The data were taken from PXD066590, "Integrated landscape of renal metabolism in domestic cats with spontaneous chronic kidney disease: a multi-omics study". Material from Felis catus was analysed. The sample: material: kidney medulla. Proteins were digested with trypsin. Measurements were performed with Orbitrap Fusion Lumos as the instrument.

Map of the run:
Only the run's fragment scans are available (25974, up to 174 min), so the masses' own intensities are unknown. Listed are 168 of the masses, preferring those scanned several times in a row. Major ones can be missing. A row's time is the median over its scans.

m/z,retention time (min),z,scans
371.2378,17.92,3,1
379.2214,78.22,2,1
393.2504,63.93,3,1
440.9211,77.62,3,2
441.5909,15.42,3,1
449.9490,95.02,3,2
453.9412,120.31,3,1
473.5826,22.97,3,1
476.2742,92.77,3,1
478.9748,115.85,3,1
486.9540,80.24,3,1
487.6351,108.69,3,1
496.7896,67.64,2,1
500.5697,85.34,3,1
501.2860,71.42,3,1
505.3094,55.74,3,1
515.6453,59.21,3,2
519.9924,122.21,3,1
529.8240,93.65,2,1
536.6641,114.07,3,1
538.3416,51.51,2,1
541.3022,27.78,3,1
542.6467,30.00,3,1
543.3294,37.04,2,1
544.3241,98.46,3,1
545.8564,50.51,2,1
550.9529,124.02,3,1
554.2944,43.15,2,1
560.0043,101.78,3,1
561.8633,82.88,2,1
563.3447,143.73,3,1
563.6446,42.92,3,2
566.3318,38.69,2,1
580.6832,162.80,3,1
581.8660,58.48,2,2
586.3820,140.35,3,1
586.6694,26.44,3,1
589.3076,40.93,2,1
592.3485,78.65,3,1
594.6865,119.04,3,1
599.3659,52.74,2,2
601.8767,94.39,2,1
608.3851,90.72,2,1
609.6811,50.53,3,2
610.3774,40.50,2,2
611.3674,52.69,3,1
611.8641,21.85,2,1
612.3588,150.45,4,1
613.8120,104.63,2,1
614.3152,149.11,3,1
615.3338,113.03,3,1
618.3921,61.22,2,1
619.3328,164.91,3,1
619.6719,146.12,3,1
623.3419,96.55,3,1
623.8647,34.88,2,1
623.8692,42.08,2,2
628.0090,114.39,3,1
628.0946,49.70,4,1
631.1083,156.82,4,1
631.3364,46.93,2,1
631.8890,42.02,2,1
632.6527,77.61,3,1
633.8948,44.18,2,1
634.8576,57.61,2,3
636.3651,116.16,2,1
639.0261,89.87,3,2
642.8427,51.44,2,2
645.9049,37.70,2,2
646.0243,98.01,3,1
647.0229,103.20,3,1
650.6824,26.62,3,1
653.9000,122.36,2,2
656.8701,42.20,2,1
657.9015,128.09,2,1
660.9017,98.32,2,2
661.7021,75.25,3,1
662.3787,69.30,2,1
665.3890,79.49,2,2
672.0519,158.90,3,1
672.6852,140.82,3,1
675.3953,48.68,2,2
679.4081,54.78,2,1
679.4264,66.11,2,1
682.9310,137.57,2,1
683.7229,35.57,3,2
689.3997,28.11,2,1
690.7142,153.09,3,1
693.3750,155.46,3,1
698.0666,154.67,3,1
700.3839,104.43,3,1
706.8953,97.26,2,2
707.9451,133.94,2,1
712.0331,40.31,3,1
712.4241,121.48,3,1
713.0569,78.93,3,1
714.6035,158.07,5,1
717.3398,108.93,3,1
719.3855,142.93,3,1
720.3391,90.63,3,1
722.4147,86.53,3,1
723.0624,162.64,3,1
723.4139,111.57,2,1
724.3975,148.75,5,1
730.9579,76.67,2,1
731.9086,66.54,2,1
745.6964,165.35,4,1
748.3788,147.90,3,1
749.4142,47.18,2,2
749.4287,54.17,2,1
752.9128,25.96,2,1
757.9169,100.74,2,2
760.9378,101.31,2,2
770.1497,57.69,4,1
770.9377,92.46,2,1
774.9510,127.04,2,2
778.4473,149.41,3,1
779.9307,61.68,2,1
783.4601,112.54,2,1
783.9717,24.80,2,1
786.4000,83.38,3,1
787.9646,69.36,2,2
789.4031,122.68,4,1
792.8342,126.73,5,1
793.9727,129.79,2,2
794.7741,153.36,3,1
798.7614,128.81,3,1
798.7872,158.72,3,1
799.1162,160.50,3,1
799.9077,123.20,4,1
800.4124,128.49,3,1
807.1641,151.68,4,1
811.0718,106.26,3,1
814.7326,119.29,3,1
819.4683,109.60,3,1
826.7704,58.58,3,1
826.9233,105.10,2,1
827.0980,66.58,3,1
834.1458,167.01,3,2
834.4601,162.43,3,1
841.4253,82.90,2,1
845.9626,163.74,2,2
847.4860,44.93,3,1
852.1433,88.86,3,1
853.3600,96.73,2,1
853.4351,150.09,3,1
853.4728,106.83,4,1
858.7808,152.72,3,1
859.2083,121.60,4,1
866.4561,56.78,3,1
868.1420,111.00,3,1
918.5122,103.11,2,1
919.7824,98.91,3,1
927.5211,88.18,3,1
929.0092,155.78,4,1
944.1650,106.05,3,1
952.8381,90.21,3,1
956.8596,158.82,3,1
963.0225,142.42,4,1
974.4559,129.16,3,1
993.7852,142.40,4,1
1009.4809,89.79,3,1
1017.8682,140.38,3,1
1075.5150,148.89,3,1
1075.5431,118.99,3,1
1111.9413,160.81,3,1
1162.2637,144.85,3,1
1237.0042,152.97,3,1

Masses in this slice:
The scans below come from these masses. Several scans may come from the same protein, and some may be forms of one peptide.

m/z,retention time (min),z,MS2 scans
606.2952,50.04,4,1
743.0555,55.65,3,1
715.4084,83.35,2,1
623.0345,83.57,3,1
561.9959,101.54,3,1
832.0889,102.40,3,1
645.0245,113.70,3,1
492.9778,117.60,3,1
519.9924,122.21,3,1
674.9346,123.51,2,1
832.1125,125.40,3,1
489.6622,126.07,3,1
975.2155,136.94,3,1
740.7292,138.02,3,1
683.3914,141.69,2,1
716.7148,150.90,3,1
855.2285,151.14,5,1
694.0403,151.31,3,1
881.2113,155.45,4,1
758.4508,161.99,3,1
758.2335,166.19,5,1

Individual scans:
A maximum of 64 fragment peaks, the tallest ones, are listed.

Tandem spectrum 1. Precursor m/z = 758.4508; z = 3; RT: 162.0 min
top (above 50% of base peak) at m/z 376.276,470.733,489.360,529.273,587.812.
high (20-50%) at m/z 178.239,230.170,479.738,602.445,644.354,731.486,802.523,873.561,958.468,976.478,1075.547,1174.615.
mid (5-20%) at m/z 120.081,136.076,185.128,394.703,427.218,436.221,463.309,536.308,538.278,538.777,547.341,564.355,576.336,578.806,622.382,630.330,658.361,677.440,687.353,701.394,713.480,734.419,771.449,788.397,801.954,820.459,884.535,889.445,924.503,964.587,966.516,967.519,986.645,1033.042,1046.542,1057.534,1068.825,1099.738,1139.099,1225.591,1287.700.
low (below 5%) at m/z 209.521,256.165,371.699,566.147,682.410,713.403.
Leading candidate: [+229.1629]-EVGDGTTSVVIIAAELLK[+229.1629]
Estimated probability: 99%
Matched peaks:
y1 +K[+229.1629]: 376.28
y2 +L: 489.36
y3 +L: 602.45
y4 +E: 731.49
y5 +A: 802.52
y6 +A: 873.56
y7 +I: 986.65
y8 +I: 1099.74
b4: 630.33
b5 +G: 687.35
b6 +T: 788.40
b7 +T: 889.45
b8 +S: 976.48
b9 +V: 1075.55
b10 +V: 1174.62
b11 +I: 1287.70
y4-H2O: 713.48
b8-H2O: 958.47
b9-H2O: 1057.53
internal IA: 185.13
internal IAA: 256.17
whole tag: 230.17
Likely interfering peptide: [+229.1629]-AFQPFFVELTMPYSVIR, charge 3, m/z 758.75; its peaks: b3 576.34, y6 734.42, b5 820.46, b6 967.52

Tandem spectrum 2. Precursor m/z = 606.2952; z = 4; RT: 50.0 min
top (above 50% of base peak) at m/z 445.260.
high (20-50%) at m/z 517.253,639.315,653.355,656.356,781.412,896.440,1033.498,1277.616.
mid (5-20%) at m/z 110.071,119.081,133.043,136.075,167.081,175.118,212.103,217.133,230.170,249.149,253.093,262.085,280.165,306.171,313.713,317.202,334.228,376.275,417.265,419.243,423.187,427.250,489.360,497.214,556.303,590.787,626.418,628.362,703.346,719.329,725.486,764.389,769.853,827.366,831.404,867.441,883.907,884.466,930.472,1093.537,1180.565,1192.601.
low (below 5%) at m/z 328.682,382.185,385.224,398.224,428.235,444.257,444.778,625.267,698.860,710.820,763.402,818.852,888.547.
Leading candidate: [+229.1629]-SQPNLDTC[+57.0215]PFHDQPHLMR
Estimated probability: 99%
Matched peaks:
y1 +R: 175.12
y3 +LM: 419.24
y4 +H: 556.30
y5 +P: 653.36
y6 +Q: 781.41
y7 +D: 896.44
y8 +H: 1033.50
y8^2: 517.25
y9 +F: 1180.57
y9^2: 590.79
y10 +P: 1277.62
y10^2: 639.32
y11^2 +C[+57.0215]: 719.33
y12^2 +T: 769.85
y13^2 +D: 827.37
y14^2 +L: 883.91
b1 +[+229.1629]-S: 317.20
b2 +Q: 445.26
b4 +PN: 656.36
b6 +LD: 884.47
y6-NH3: 764.39
y11-NH3^2: 710.82
y13-NH3^2: 818.85
b2-H2O: 427.25
b2-NH3: 428.24
b6-NH3: 867.44
a2: 417.27
a4: 628.36
internal PN: 212.10
internal HD: 253.09
internal TC[+57.0215]: 262.09
internal PFH: 382.19
internal PFHD: 497.21
imm(H): 110.07
imm(C(cam)): 133.04
whole tag: 230.17

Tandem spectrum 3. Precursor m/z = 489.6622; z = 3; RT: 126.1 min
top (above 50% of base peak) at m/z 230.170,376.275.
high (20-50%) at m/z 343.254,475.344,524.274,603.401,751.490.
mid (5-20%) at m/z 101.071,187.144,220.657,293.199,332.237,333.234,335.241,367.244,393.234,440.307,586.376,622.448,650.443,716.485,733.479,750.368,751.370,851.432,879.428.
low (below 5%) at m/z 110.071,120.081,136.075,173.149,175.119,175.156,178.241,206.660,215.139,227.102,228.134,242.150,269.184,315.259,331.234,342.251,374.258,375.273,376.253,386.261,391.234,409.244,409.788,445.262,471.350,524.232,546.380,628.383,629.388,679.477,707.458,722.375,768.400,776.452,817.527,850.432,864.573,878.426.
Leading candidate: [+229.1629]-LPPITLQVK[+229.1629]
Estimated probability: 99%
Matched peaks:
y1 +K[+229.1629]: 376.28
y2 +V: 475.34
y3 +Q: 603.40
y4 +L: 716.49
y5 +T: 817.53
b1 +[+229.1629]-L: 343.25
b2 +P: 440.31
b4 +PI: 650.44
b5 +T: 751.49
b6 +L: 864.57
y3-NH3: 586.38
b5-H2O: 733.48
a1: 315.26
a4: 622.45
internal IT-CO: 187.14
internal IT: 215.14
internal QV: 228.13
internal LQ: 242.15
internal PPIT: 409.24
imm(Q): 101.07
whole tag: 230.17

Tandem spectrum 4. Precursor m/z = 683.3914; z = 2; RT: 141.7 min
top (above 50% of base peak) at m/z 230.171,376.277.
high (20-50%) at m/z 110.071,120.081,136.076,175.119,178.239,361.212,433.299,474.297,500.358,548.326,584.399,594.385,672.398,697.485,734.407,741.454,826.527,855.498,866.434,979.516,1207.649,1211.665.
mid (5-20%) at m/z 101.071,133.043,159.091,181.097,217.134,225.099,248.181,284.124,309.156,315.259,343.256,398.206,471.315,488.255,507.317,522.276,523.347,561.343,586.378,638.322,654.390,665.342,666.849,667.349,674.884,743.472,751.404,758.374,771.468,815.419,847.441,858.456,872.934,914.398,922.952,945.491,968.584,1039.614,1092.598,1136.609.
Leading candidate: [+229.1629]-MNYLDILVR
Estimated probability: 99%
Matched peaks:
y1 +R: 175.12
y4 +ILV: 500.36
b1 +[+229.1629]-M: 361.21
b3 +NY: 638.32
b4 +L: 751.40
b5 +D: 866.43
b6 +I: 979.52
b7 +L: 1092.60
precursor-NH3^2: 674.88
imm(Y): 136.08
whole tag: 230.17

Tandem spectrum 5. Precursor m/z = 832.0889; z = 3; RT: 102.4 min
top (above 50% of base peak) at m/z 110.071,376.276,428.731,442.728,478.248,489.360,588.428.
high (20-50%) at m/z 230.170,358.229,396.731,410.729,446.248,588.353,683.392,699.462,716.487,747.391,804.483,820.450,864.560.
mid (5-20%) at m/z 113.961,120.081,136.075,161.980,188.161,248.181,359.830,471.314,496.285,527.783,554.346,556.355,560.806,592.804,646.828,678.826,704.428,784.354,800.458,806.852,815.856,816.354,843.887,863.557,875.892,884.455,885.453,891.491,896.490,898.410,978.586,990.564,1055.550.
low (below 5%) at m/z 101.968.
Leading candidate: not identified
Part of the spectrum fits: [+229.1629]-QLM[+15.9949]EHAVEGDC[+57.0215]DFQVLK[+229.1629], charge 3, m/z 831.75; its peaks: y1 376.28, b2 471.31, y2 489.36, y3 588.43, y4 716.49, b4 747.39, y5 863.56, b5 884.46, y6 978.59

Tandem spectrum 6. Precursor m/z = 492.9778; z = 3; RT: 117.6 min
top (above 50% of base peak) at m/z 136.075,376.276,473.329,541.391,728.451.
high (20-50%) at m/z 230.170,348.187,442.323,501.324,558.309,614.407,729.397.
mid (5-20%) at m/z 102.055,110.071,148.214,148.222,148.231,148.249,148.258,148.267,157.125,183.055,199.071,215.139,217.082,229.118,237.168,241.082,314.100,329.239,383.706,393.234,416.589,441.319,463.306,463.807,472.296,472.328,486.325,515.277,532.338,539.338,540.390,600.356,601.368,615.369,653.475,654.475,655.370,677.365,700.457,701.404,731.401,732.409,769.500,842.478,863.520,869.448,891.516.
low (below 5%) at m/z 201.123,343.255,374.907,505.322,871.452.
Leading candidate: [+229.1629]-ATVLNYLPK[+229.1629]
Estimated probability: 80%
Alternative assignments: none of these, probability 20%
Matched peaks:
y1 +K[+229.1629]: 376.28
y2 +P: 473.33
y2^2: 237.17
y5 +NYL: 863.52
b3 +[+229.1629]-ATV: 501.32
b4 +L: 614.41
b5 +N: 728.45
b6 +Y: 891.52
a5: 700.46
imm(Y): 136.08
whole tag: 230.17

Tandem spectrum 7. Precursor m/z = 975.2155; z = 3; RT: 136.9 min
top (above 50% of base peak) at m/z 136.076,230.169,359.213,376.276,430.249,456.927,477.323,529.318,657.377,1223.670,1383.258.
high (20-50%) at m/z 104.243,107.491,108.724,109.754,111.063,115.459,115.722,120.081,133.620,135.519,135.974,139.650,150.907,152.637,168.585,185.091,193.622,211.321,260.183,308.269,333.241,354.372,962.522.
Leading candidate: [+229.1629]-EAVQSFATSPLSYRPVAIALDTK[+229.1629] isolated at M+1
Estimated probability: 90%
Matched peaks:
y1 +K[+229.1629]: 376.28
y2 +T: 477.32
b1 +[+229.1629]-E: 359.21
b2 +A: 430.25
b3 +V: 529.32
b4 +Q: 657.38
b7 +SFA: 962.52
b21^2: 1223.67
internal SP: 185.09
imm(F): 120.08
imm(Y): 136.08
whole tag: 230.17

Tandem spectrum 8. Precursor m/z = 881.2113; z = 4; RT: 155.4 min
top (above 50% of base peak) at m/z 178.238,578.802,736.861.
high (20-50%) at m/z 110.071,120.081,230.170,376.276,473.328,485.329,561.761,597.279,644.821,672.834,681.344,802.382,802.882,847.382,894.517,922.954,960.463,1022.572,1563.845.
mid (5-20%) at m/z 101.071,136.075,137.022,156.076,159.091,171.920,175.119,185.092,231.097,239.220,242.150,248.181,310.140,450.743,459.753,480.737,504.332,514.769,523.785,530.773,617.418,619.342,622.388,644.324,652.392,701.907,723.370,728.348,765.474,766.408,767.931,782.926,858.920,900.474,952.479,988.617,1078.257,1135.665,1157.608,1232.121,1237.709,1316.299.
Leading candidate: unassigned

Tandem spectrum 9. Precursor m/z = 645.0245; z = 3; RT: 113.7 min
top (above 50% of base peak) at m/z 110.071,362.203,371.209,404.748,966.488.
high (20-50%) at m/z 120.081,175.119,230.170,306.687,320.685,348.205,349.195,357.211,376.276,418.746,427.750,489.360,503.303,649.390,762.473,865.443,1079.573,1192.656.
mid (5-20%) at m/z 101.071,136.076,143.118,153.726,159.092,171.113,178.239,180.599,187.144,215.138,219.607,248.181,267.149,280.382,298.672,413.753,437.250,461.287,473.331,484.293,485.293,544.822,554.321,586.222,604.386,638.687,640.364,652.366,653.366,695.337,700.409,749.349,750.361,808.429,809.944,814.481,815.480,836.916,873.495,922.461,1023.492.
Leading candidate: [+229.1629]-TATHTLITGLEEYVR
Estimated probability: 99%
Matched peaks:
y1 +R: 175.12
y3 +YV: 437.25
y5 +EE: 695.34
y7 +GL: 865.44
y8 +T: 966.49
y9 +I: 1079.57
y10 +L: 1192.66
b3 +[+229.1629]-TAT: 503.30
b4 +H: 640.36
b4^2: 320.69
b5^2 +T: 371.21
b6^2 +L: 427.75
b7^2 +I: 484.29
b3-H2O: 485.29
b5-H2O^2: 362.20
b6-H2O^2: 418.75
b9-H2O^2: 554.32
internal GL-CO: 143.12
internal GL: 171.11
internal TL-CO: 187.14
internal TL: 215.14
imm(H): 110.07
imm(Y): 136.08
whole tag: 230.17

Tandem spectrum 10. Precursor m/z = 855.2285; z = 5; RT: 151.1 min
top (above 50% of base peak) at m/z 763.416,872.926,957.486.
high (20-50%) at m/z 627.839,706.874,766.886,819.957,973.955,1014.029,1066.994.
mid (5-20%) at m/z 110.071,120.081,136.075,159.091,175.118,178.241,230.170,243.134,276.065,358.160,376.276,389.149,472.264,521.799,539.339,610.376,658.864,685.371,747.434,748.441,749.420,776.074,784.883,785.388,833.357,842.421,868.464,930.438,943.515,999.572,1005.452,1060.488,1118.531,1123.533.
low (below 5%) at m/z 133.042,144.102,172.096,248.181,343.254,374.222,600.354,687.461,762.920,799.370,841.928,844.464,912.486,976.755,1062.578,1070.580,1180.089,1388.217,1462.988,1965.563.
Leading candidate: [+229.1629]-IMRPTDVPDTGLLC[+57.0215]DLLWSDPDK[+229.1629]DVQGWGENDR
Estimated probability: 99%
Matched peaks:
y1 +R: 175.12
y7: 833.36
y9 +VQ: 1060.49
y11^2 +K[+229.1629]D: 766.89
y13^2 +PD: 872.93
y14^2 +D: 930.44
y15^2 +S: 973.96
y16^2 +W: 1066.99
y17^2 +L: 1123.53
y18^2 +L: 1180.09
b1 +[+229.1629]-I: 343.25
b6: 943.52
b6^2: 472.26
b7^2 +V: 521.80
b9^2 +PD: 627.84
b11^2 +TG: 706.87
b12^2 +L: 763.42
b13^2 +L: 819.96
b15^2 +C[+57.0215]D: 957.49
b16^2 +L: 1014.03
b17^2 +L: 1070.58
internal C[+57.0215]D: 276.07
internal LC[+57.0215]D: 389.15
internal DPDK[+229.1629]: 685.37
imm(C(cam)): 133.04
imm(W): 159.09
whole tag: 230.17

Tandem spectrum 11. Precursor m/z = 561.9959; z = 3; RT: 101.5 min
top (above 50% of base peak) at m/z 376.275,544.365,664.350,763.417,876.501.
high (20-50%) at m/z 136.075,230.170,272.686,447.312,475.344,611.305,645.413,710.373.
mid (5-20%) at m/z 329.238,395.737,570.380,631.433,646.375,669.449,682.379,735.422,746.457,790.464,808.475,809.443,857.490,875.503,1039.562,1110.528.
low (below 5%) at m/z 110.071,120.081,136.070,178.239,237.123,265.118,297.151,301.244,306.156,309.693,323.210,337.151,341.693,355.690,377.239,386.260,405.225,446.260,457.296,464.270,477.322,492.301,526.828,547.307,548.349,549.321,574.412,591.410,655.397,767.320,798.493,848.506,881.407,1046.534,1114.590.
Leading candidate: [+229.1629]-VYGDVIYTPAK[+229.1629]
Estimated probability: 99%
Matched peaks:
y1 +K[+229.1629]: 376.28
y2 +A: 447.31
y3 +P: 544.37
y3^2: 272.69
y4 +T: 645.41
y4^2: 323.21
y5 +Y: 808.48
b1 +[+229.1629]-V: 329.24
b2 +Y: 492.30
b3 +G: 549.32
b4 +D: 664.35
b5 +V: 763.42
b6 +I: 876.50
b7 +Y: 1039.56
y5-H2O: 790.46
y5-H2O^2: 395.74
a1: 301.24
a5: 735.42
a6: 848.51
internal YT-CO: 237.12
internal YT: 265.12
imm(Y): 136.08
whole tag: 230.17

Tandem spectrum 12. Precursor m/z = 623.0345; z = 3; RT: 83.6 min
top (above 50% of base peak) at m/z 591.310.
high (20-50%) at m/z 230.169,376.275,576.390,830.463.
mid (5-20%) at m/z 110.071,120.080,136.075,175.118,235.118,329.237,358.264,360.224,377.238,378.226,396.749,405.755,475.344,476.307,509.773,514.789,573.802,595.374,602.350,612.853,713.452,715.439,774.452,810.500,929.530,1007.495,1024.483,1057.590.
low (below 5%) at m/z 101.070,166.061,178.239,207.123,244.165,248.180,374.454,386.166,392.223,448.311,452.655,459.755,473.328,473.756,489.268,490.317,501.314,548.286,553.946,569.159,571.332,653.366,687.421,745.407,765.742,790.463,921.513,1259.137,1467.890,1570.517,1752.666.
Leading candidate: [+229.1629]-VC[+57.0215]LLDVQPHTVK[+229.1629]
Estimated probability: 99%
Matched peaks:
y1 +K[+229.1629]: 376.28
y2 +V: 475.34
y3 +T: 576.39
y4 +H: 713.45
y5 +P: 810.50
y5^2: 405.76
b1 +[+229.1629]-V: 329.24
b2 +C[+57.0215]: 489.27
b3 +L: 602.35
b4 +L: 715.44
b5 +D: 830.46
b6 +V: 929.53
b7 +Q: 1057.59
y1-H2O: 358.26
y5-H2O^2: 396.75
imm(Q): 101.07
imm(H): 110.07
whole tag: 230.17

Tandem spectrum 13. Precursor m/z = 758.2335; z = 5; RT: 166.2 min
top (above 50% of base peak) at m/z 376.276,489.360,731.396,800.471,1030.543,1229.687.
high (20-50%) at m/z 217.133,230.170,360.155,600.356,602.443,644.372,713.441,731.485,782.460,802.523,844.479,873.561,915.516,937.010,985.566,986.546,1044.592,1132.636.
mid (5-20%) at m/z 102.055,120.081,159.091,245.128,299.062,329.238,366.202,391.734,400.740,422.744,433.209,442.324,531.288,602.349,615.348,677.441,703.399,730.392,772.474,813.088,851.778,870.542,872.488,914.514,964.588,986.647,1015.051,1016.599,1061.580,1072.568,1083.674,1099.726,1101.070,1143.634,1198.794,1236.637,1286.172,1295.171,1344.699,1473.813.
Compared with scan 1, the neutral mass is about 1513.80 Da heavier. Recurring here: scan 1's y1, y2, y3, y4, y5, y6, y7 and y8.
Leading candidate: [+229.1629]-VLC[+57.0215]ELADLQDK[+229.1629]EVGDGTTSVVIIAAELLK[+229.1629]
Estimated probability: 99%
Matched peaks:
y1 +K[+229.1629]: 376.28
y2 +L: 489.36
y3 +L: 602.44
y4 +E: 731.49
y5 +A: 802.52
y6 +A: 873.56
y7 +I: 986.65
y8 +I: 1099.73
y9 +V: 1198.79
b1 +[+229.1629]-V: 329.24
b2 +L: 442.32
b3 +C[+57.0215]: 602.35
b4 +E: 731.40
b5 +L: 844.48
b6 +A: 915.52
b7 +D: 1030.54
b8 +L: 1143.63
b11^2 +QDK[+229.1629]: 872.49
b12^2 +E: 937.01
b13^2 +V: 986.55
b14^2 +G: 1015.05
b15^2 +D: 1072.57
b16^2 +G: 1101.07
b20^2: 1295.17
b21^2 +V: 1344.70
b19-H2O^2: 1236.64
b20-H2O^2: 1286.17
a4: 703.40
internal QDK[+229.1629]E: 730.39
imm(E): 102.06
whole tag: 230.17

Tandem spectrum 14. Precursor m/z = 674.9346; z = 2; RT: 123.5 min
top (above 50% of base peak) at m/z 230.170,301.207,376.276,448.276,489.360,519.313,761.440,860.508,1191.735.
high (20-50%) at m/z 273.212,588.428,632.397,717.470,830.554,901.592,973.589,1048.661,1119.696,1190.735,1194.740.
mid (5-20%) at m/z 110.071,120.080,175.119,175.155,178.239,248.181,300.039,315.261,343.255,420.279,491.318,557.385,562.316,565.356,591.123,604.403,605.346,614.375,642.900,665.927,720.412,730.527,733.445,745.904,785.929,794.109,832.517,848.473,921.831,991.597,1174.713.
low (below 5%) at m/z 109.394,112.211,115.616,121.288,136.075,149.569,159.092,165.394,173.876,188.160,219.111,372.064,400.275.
Leading candidate: [+229.1629]-AFALEVIK[+229.1629]
Estimated probability: 99%
Matched peaks:
y1 +K[+229.1629]: 376.28
y2 +I: 489.36
y3 +V: 588.43
y4 +E: 717.47
y5 +L: 830.55
y6 +A: 901.59
y7 +F: 1048.66
b1 +[+229.1629]-A: 301.21
b2 +F: 448.28
b3 +A: 519.31
b4 +L: 632.40
b5 +E: 761.44
b6 +V: 860.51
b7 +I: 973.59
a1: 273.21
a2: 420.28
a3: 491.32
a4: 604.40
a5: 733.45
a6: 832.52
precursor-H2O^2: 665.93
internal FA: 219.11
imm(F): 120.08
whole tag: 230.17

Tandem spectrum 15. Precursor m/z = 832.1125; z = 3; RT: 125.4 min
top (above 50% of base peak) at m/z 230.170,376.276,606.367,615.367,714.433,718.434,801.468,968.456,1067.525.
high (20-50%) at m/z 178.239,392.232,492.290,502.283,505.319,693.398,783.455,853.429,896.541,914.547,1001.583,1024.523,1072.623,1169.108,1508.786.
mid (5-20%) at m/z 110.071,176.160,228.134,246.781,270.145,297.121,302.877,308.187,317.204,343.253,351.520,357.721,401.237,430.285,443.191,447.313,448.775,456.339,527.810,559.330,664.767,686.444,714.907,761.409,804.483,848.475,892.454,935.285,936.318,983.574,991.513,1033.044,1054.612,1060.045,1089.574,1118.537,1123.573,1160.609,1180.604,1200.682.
Leading candidate: [+229.1629]-TGNLVSLSAQNLVDC[+57.0215]STEK[+229.1629]
Estimated probability: 99%
Matched peaks:
y1 +K[+229.1629]: 376.28
y2 +E: 505.32
y3 +T: 606.37
y4 +S: 693.40
y5 +C[+57.0215]: 853.43
y6 +D: 968.46
y7 +V: 1067.53
y8 +L: 1180.60
b3 +[+229.1629]-TGN: 502.28
b4 +L: 615.37
b5 +V: 714.43
b6 +S: 801.47
b7 +L: 914.55
b8 +S: 1001.58
b9 +A: 1072.62
b10 +Q: 1200.68
b6-H2O: 783.46
b7-H2O: 896.54
b8-H2O: 983.57
b9-H2O: 1054.61
a5: 686.44
internal NL: 228.13
whole tag: 230.17

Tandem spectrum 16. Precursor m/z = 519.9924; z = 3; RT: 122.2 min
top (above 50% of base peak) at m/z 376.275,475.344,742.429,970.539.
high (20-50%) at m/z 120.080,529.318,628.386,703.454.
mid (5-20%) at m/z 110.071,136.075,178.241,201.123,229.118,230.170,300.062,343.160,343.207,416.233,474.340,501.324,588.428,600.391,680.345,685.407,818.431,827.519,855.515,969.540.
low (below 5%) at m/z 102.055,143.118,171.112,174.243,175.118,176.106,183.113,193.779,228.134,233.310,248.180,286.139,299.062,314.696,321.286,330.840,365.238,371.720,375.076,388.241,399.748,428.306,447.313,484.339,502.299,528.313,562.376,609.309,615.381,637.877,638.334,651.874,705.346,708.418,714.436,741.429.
Leading candidate: [+229.1629]-GELVGGLDIVK[+229.1629]
Estimated probability: 99%
Matched peaks:
y1 +K[+229.1629]: 376.28
y2 +V: 475.34
y3 +I: 588.43
y4 +D: 703.45
b2 +[+229.1629]-GE: 416.23
b3 +L: 529.32
b4 +V: 628.39
b5 +G: 685.41
b6 +G: 742.43
b7 +L: 855.52
b8 +D: 970.54
a2: 388.24
a3: 501.32
a4: 600.39
a6: 714.44
a7: 827.52
internal GL-CO: 143.12
internal GL: 171.11
internal LD-CO: 201.12
internal GGL: 228.13
internal LD: 229.12
internal GLD: 286.14
internal GGLD: 343.16
imm(E): 102.06
whole tag: 230.17

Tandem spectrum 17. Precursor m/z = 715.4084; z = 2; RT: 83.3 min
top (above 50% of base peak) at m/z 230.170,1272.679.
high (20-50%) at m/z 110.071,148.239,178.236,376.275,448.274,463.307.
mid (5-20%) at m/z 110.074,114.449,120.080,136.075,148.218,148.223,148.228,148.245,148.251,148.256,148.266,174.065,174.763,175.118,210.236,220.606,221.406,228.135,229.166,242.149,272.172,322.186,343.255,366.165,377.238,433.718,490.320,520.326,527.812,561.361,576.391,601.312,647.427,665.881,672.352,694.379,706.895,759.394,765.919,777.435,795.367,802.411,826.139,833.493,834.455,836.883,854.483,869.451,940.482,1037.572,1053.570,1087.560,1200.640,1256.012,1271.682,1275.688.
Leading candidate: [+229.1629]-FALSEYNK[+229.1629]
Estimated probability: 98%
Matched peaks:
y1 +K[+229.1629]: 376.28
y2 +N: 490.32
y5 +SEY: 869.45
y7 +AL: 1053.57
b1 +[+229.1629]-F: 377.24
b2 +A: 448.27
b3 +L: 561.36
b5 +SE: 777.44
b6 +Y: 940.48
precursor-NH3^2: 706.90
imm(F): 120.08
imm(Y): 136.08
whole tag: 230.17

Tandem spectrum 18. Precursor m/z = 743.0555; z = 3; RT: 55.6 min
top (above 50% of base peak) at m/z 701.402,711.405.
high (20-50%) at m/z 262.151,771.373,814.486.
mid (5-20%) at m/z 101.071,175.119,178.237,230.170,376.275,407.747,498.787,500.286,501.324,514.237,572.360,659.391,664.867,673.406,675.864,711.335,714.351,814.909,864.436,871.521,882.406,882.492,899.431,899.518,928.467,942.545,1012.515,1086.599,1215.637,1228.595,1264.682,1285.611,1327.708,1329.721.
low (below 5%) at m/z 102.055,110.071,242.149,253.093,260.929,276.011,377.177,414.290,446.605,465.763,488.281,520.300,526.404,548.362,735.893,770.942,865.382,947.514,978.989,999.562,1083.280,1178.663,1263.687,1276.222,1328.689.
Leading candidate: [+229.1629]-LASAELQGSELQGTVHDSR
Estimated probability: 99%
Matched peaks:
y1 +R: 175.12
y2 +S: 262.15
y3 +D: 377.18
y4 +H: 514.24
y6 +TV: 714.35
y7 +G: 771.37
y8 +Q: 899.43
y9 +L: 1012.52
y11 +SE: 1228.60
y12 +G: 1285.61
b2 +[+229.1629]-LA: 414.29
b3 +S: 501.32
b4 +A: 572.36
b5 +E: 701.40
b6 +L: 814.49
b7 +Q: 942.55
b8 +G: 999.56
b9 +S: 1086.60
b10 +E: 1215.64
y8-NH3: 882.41
a5: 673.41
internal LQ: 242.15
internal HD: 253.09
imm(Q): 101.07
imm(E): 102.06
imm(H): 110.07
whole tag: 230.17

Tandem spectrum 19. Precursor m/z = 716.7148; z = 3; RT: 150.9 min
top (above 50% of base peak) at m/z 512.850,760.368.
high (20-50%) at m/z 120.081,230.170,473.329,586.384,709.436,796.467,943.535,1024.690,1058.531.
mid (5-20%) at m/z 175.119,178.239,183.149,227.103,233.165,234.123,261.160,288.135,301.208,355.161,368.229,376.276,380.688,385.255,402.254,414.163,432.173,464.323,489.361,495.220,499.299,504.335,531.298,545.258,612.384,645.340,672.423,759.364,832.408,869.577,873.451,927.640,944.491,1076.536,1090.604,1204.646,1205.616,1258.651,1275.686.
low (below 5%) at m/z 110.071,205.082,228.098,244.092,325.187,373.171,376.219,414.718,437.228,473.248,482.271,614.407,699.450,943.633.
Leading candidate: [+229.1629]-ATENDIANFFSPLNPIR
Estimated probability: 99%
Matched peaks:
y1 +R: 175.12
y3 +PI: 385.26
y4 +N: 499.30
y5 +L: 612.38
y6 +P: 709.44
y7 +S: 796.47
y8 +F: 943.54
y9 +F: 1090.60
y10 +N: 1204.65
y11 +A: 1275.69
b1 +[+229.1629]-A: 301.21
b2 +T: 402.25
b3 +E: 531.30
b4 +N: 645.34
b5 +D: 760.37
b6 +I: 873.45
b7 +A: 944.49
b8 +N: 1058.53
y3-NH3: 368.23
y4-NH3: 482.27
y11-NH3: 1258.65
internal EN: 244.09
internal PLN: 325.19
imm(F): 120.08
whole tag: 230.17

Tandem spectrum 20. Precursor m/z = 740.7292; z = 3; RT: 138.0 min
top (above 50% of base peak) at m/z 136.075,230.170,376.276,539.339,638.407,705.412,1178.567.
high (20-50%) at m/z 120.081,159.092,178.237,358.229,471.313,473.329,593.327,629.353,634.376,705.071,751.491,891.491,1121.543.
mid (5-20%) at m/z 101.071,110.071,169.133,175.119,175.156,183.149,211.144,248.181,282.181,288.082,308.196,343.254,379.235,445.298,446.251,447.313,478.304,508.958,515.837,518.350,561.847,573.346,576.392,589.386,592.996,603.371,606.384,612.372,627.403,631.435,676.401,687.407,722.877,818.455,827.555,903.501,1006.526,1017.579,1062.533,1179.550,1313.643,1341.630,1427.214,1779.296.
Leading candidate: [+229.1629]-QLYAWDDGYQIVYK[+229.1629]
Estimated probability: 99%
Matched peaks:
y1 +K[+229.1629]: 376.28
y2 +Y: 539.34
y3 +V: 638.41
y4 +I: 751.49
b1 +[+229.1629]-Q: 358.23
b2 +L: 471.31
b3 +Y: 634.38
b4 +A: 705.41
b5 +W: 891.49
b6 +D: 1006.53
b7 +D: 1121.54
b8 +G: 1178.57
b9 +Y: 1341.63
b4-H2O: 687.41
a3: 606.38
a9: 1313.64
internal DDG: 288.08
imm(Q): 101.07
imm(Y): 136.08
imm(W): 159.09
whole tag: 230.17

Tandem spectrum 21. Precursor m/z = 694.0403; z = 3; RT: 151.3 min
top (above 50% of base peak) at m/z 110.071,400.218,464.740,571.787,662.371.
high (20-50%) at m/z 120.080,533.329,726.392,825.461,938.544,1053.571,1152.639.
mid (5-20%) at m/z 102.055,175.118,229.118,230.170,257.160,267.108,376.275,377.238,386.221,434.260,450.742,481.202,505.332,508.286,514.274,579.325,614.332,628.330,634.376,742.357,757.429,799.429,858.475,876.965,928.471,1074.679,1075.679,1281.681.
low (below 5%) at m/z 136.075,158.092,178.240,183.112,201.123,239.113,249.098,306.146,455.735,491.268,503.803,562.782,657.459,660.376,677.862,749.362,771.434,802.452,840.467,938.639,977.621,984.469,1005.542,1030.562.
Leading candidate: [+229.1629]-FGVEHEVDIVFASFVR
Estimated probability: 99%
Matched peaks:
y1 +R: 175.12
y4 +SFV: 508.29
y5 +A: 579.33
y6 +F: 726.39
y7 +V: 825.46
y8 +I: 938.54
y9 +D: 1053.57
y10 +V: 1152.64
y11 +E: 1281.68
b1 +[+229.1629]-F: 377.24
b2 +G: 434.26
b3 +V: 533.33
b4 +E: 662.37
b5 +H: 799.43
b5^2: 400.22
b6 +E: 928.47
b6^2: 464.74
b7^2 +V: 514.27
b8^2 +D: 571.79
b9^2 +I: 628.33
b10^2 +V: 677.86
y1-NH3: 158.09
y2-NH3: 257.16
b6-H2O^2: 455.74
b8-H2O^2: 562.78
a3: 505.33
a4: 634.38
a5: 771.43
internal VE-CO: 201.12
internal VE: 229.12
internal EH-CO: 239.11
internal EH-H2O: 249.10
internal EH: 267.11
internal FAS: 306.15
internal HEVD: 481.20
imm(E): 102.06
imm(H): 110.07
imm(F): 120.08
whole tag: 230.17

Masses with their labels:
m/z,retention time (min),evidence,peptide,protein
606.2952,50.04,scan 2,[+229.1629]-SQPNLDTC[+57.0215]PFHDQPHLMR,CST3
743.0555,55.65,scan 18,[+229.1629]-LASAELQGSELQGTVHDSR,BCAM
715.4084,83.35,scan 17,[+229.1629]-FALSEYNK[+229.1629],CST3
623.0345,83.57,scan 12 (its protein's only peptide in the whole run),[+229.1629]-VC[+57.0215]LLDVQPHTVK[+229.1629],MPP7 (rests on one peptide)
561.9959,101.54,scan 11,[+229.1629]-VYGDVIYTPAK[+229.1629],ALDH5A1
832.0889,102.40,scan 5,unknown,-
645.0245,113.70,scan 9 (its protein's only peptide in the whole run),[+229.1629]-TATHTLITGLEEYVR,BAG6 (rests on one peptide)
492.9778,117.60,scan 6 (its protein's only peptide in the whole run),[+229.1629]-ATVLNYLPK[+229.1629] (uncertain),"A2M of Bos taurus, a contaminant, if the peptide is right (rests on one peptide)"
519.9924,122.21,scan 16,[+229.1629]-GELVGGLDIVK[+229.1629],GLRX3
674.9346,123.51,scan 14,[+229.1629]-AFALEVIK[+229.1629],PPA2
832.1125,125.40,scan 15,[+229.1629]-TGNLVSLSAQNLVDC[+57.0215]STEK[+229.1629],CTSS
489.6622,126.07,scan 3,[+229.1629]-LPPITLQVK[+229.1629],LAD1
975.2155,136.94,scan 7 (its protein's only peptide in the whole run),[+229.1629]-EAVQSFATSPLSYRPVAIALDTK[+229.1629] isolated at M+1,PKLR (rests on one peptide)
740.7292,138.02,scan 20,[+229.1629]-QLYAWDDGYQIVYK[+229.1629],OLFML3
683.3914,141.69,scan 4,[+229.1629]-MNYLDILVR,ITGA6
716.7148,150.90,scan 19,[+229.1629]-ATENDIANFFSPLNPIR,HNRNPH3
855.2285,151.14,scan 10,[+229.1629]-IMRPTDVPDTGLLC[+57.0215]DLLWSDPDK[+229.1629]DVQGWGENDR,PPP1CB
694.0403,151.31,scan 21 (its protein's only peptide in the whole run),[+229.1629]-FGVEHEVDIVFASFVR,PKLR (rests on one peptide)
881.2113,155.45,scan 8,unknown,-
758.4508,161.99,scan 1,[+229.1629]-EVGDGTTSVVIIAAELLK[+229.1629],TCP1
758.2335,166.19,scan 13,[+229.1629]-VLC[+57.0215]ELADLQDK[+229.1629]EVGDGTTSVVIIAAELLK[+229.1629],TCP1

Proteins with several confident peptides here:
- Scans 1 and 13: 2 peptides of T-complex protein 1 subunit alpha (TCP1, A0ABI7Z4U7). These scans cover residues 74-102 of its 570 residues.
- Scans 2 and 17: 2 peptides of Cystatin C (CST3, D5MTH1). These scans cover residues 56-63 and 103-120 of its 147 residues.
- Scans 7 and 21: 2 peptides of Pyruvate kinase (PKLR, A0ABI7WY60). These scans cover residues 140-162 and 278-293 of its 578 residues.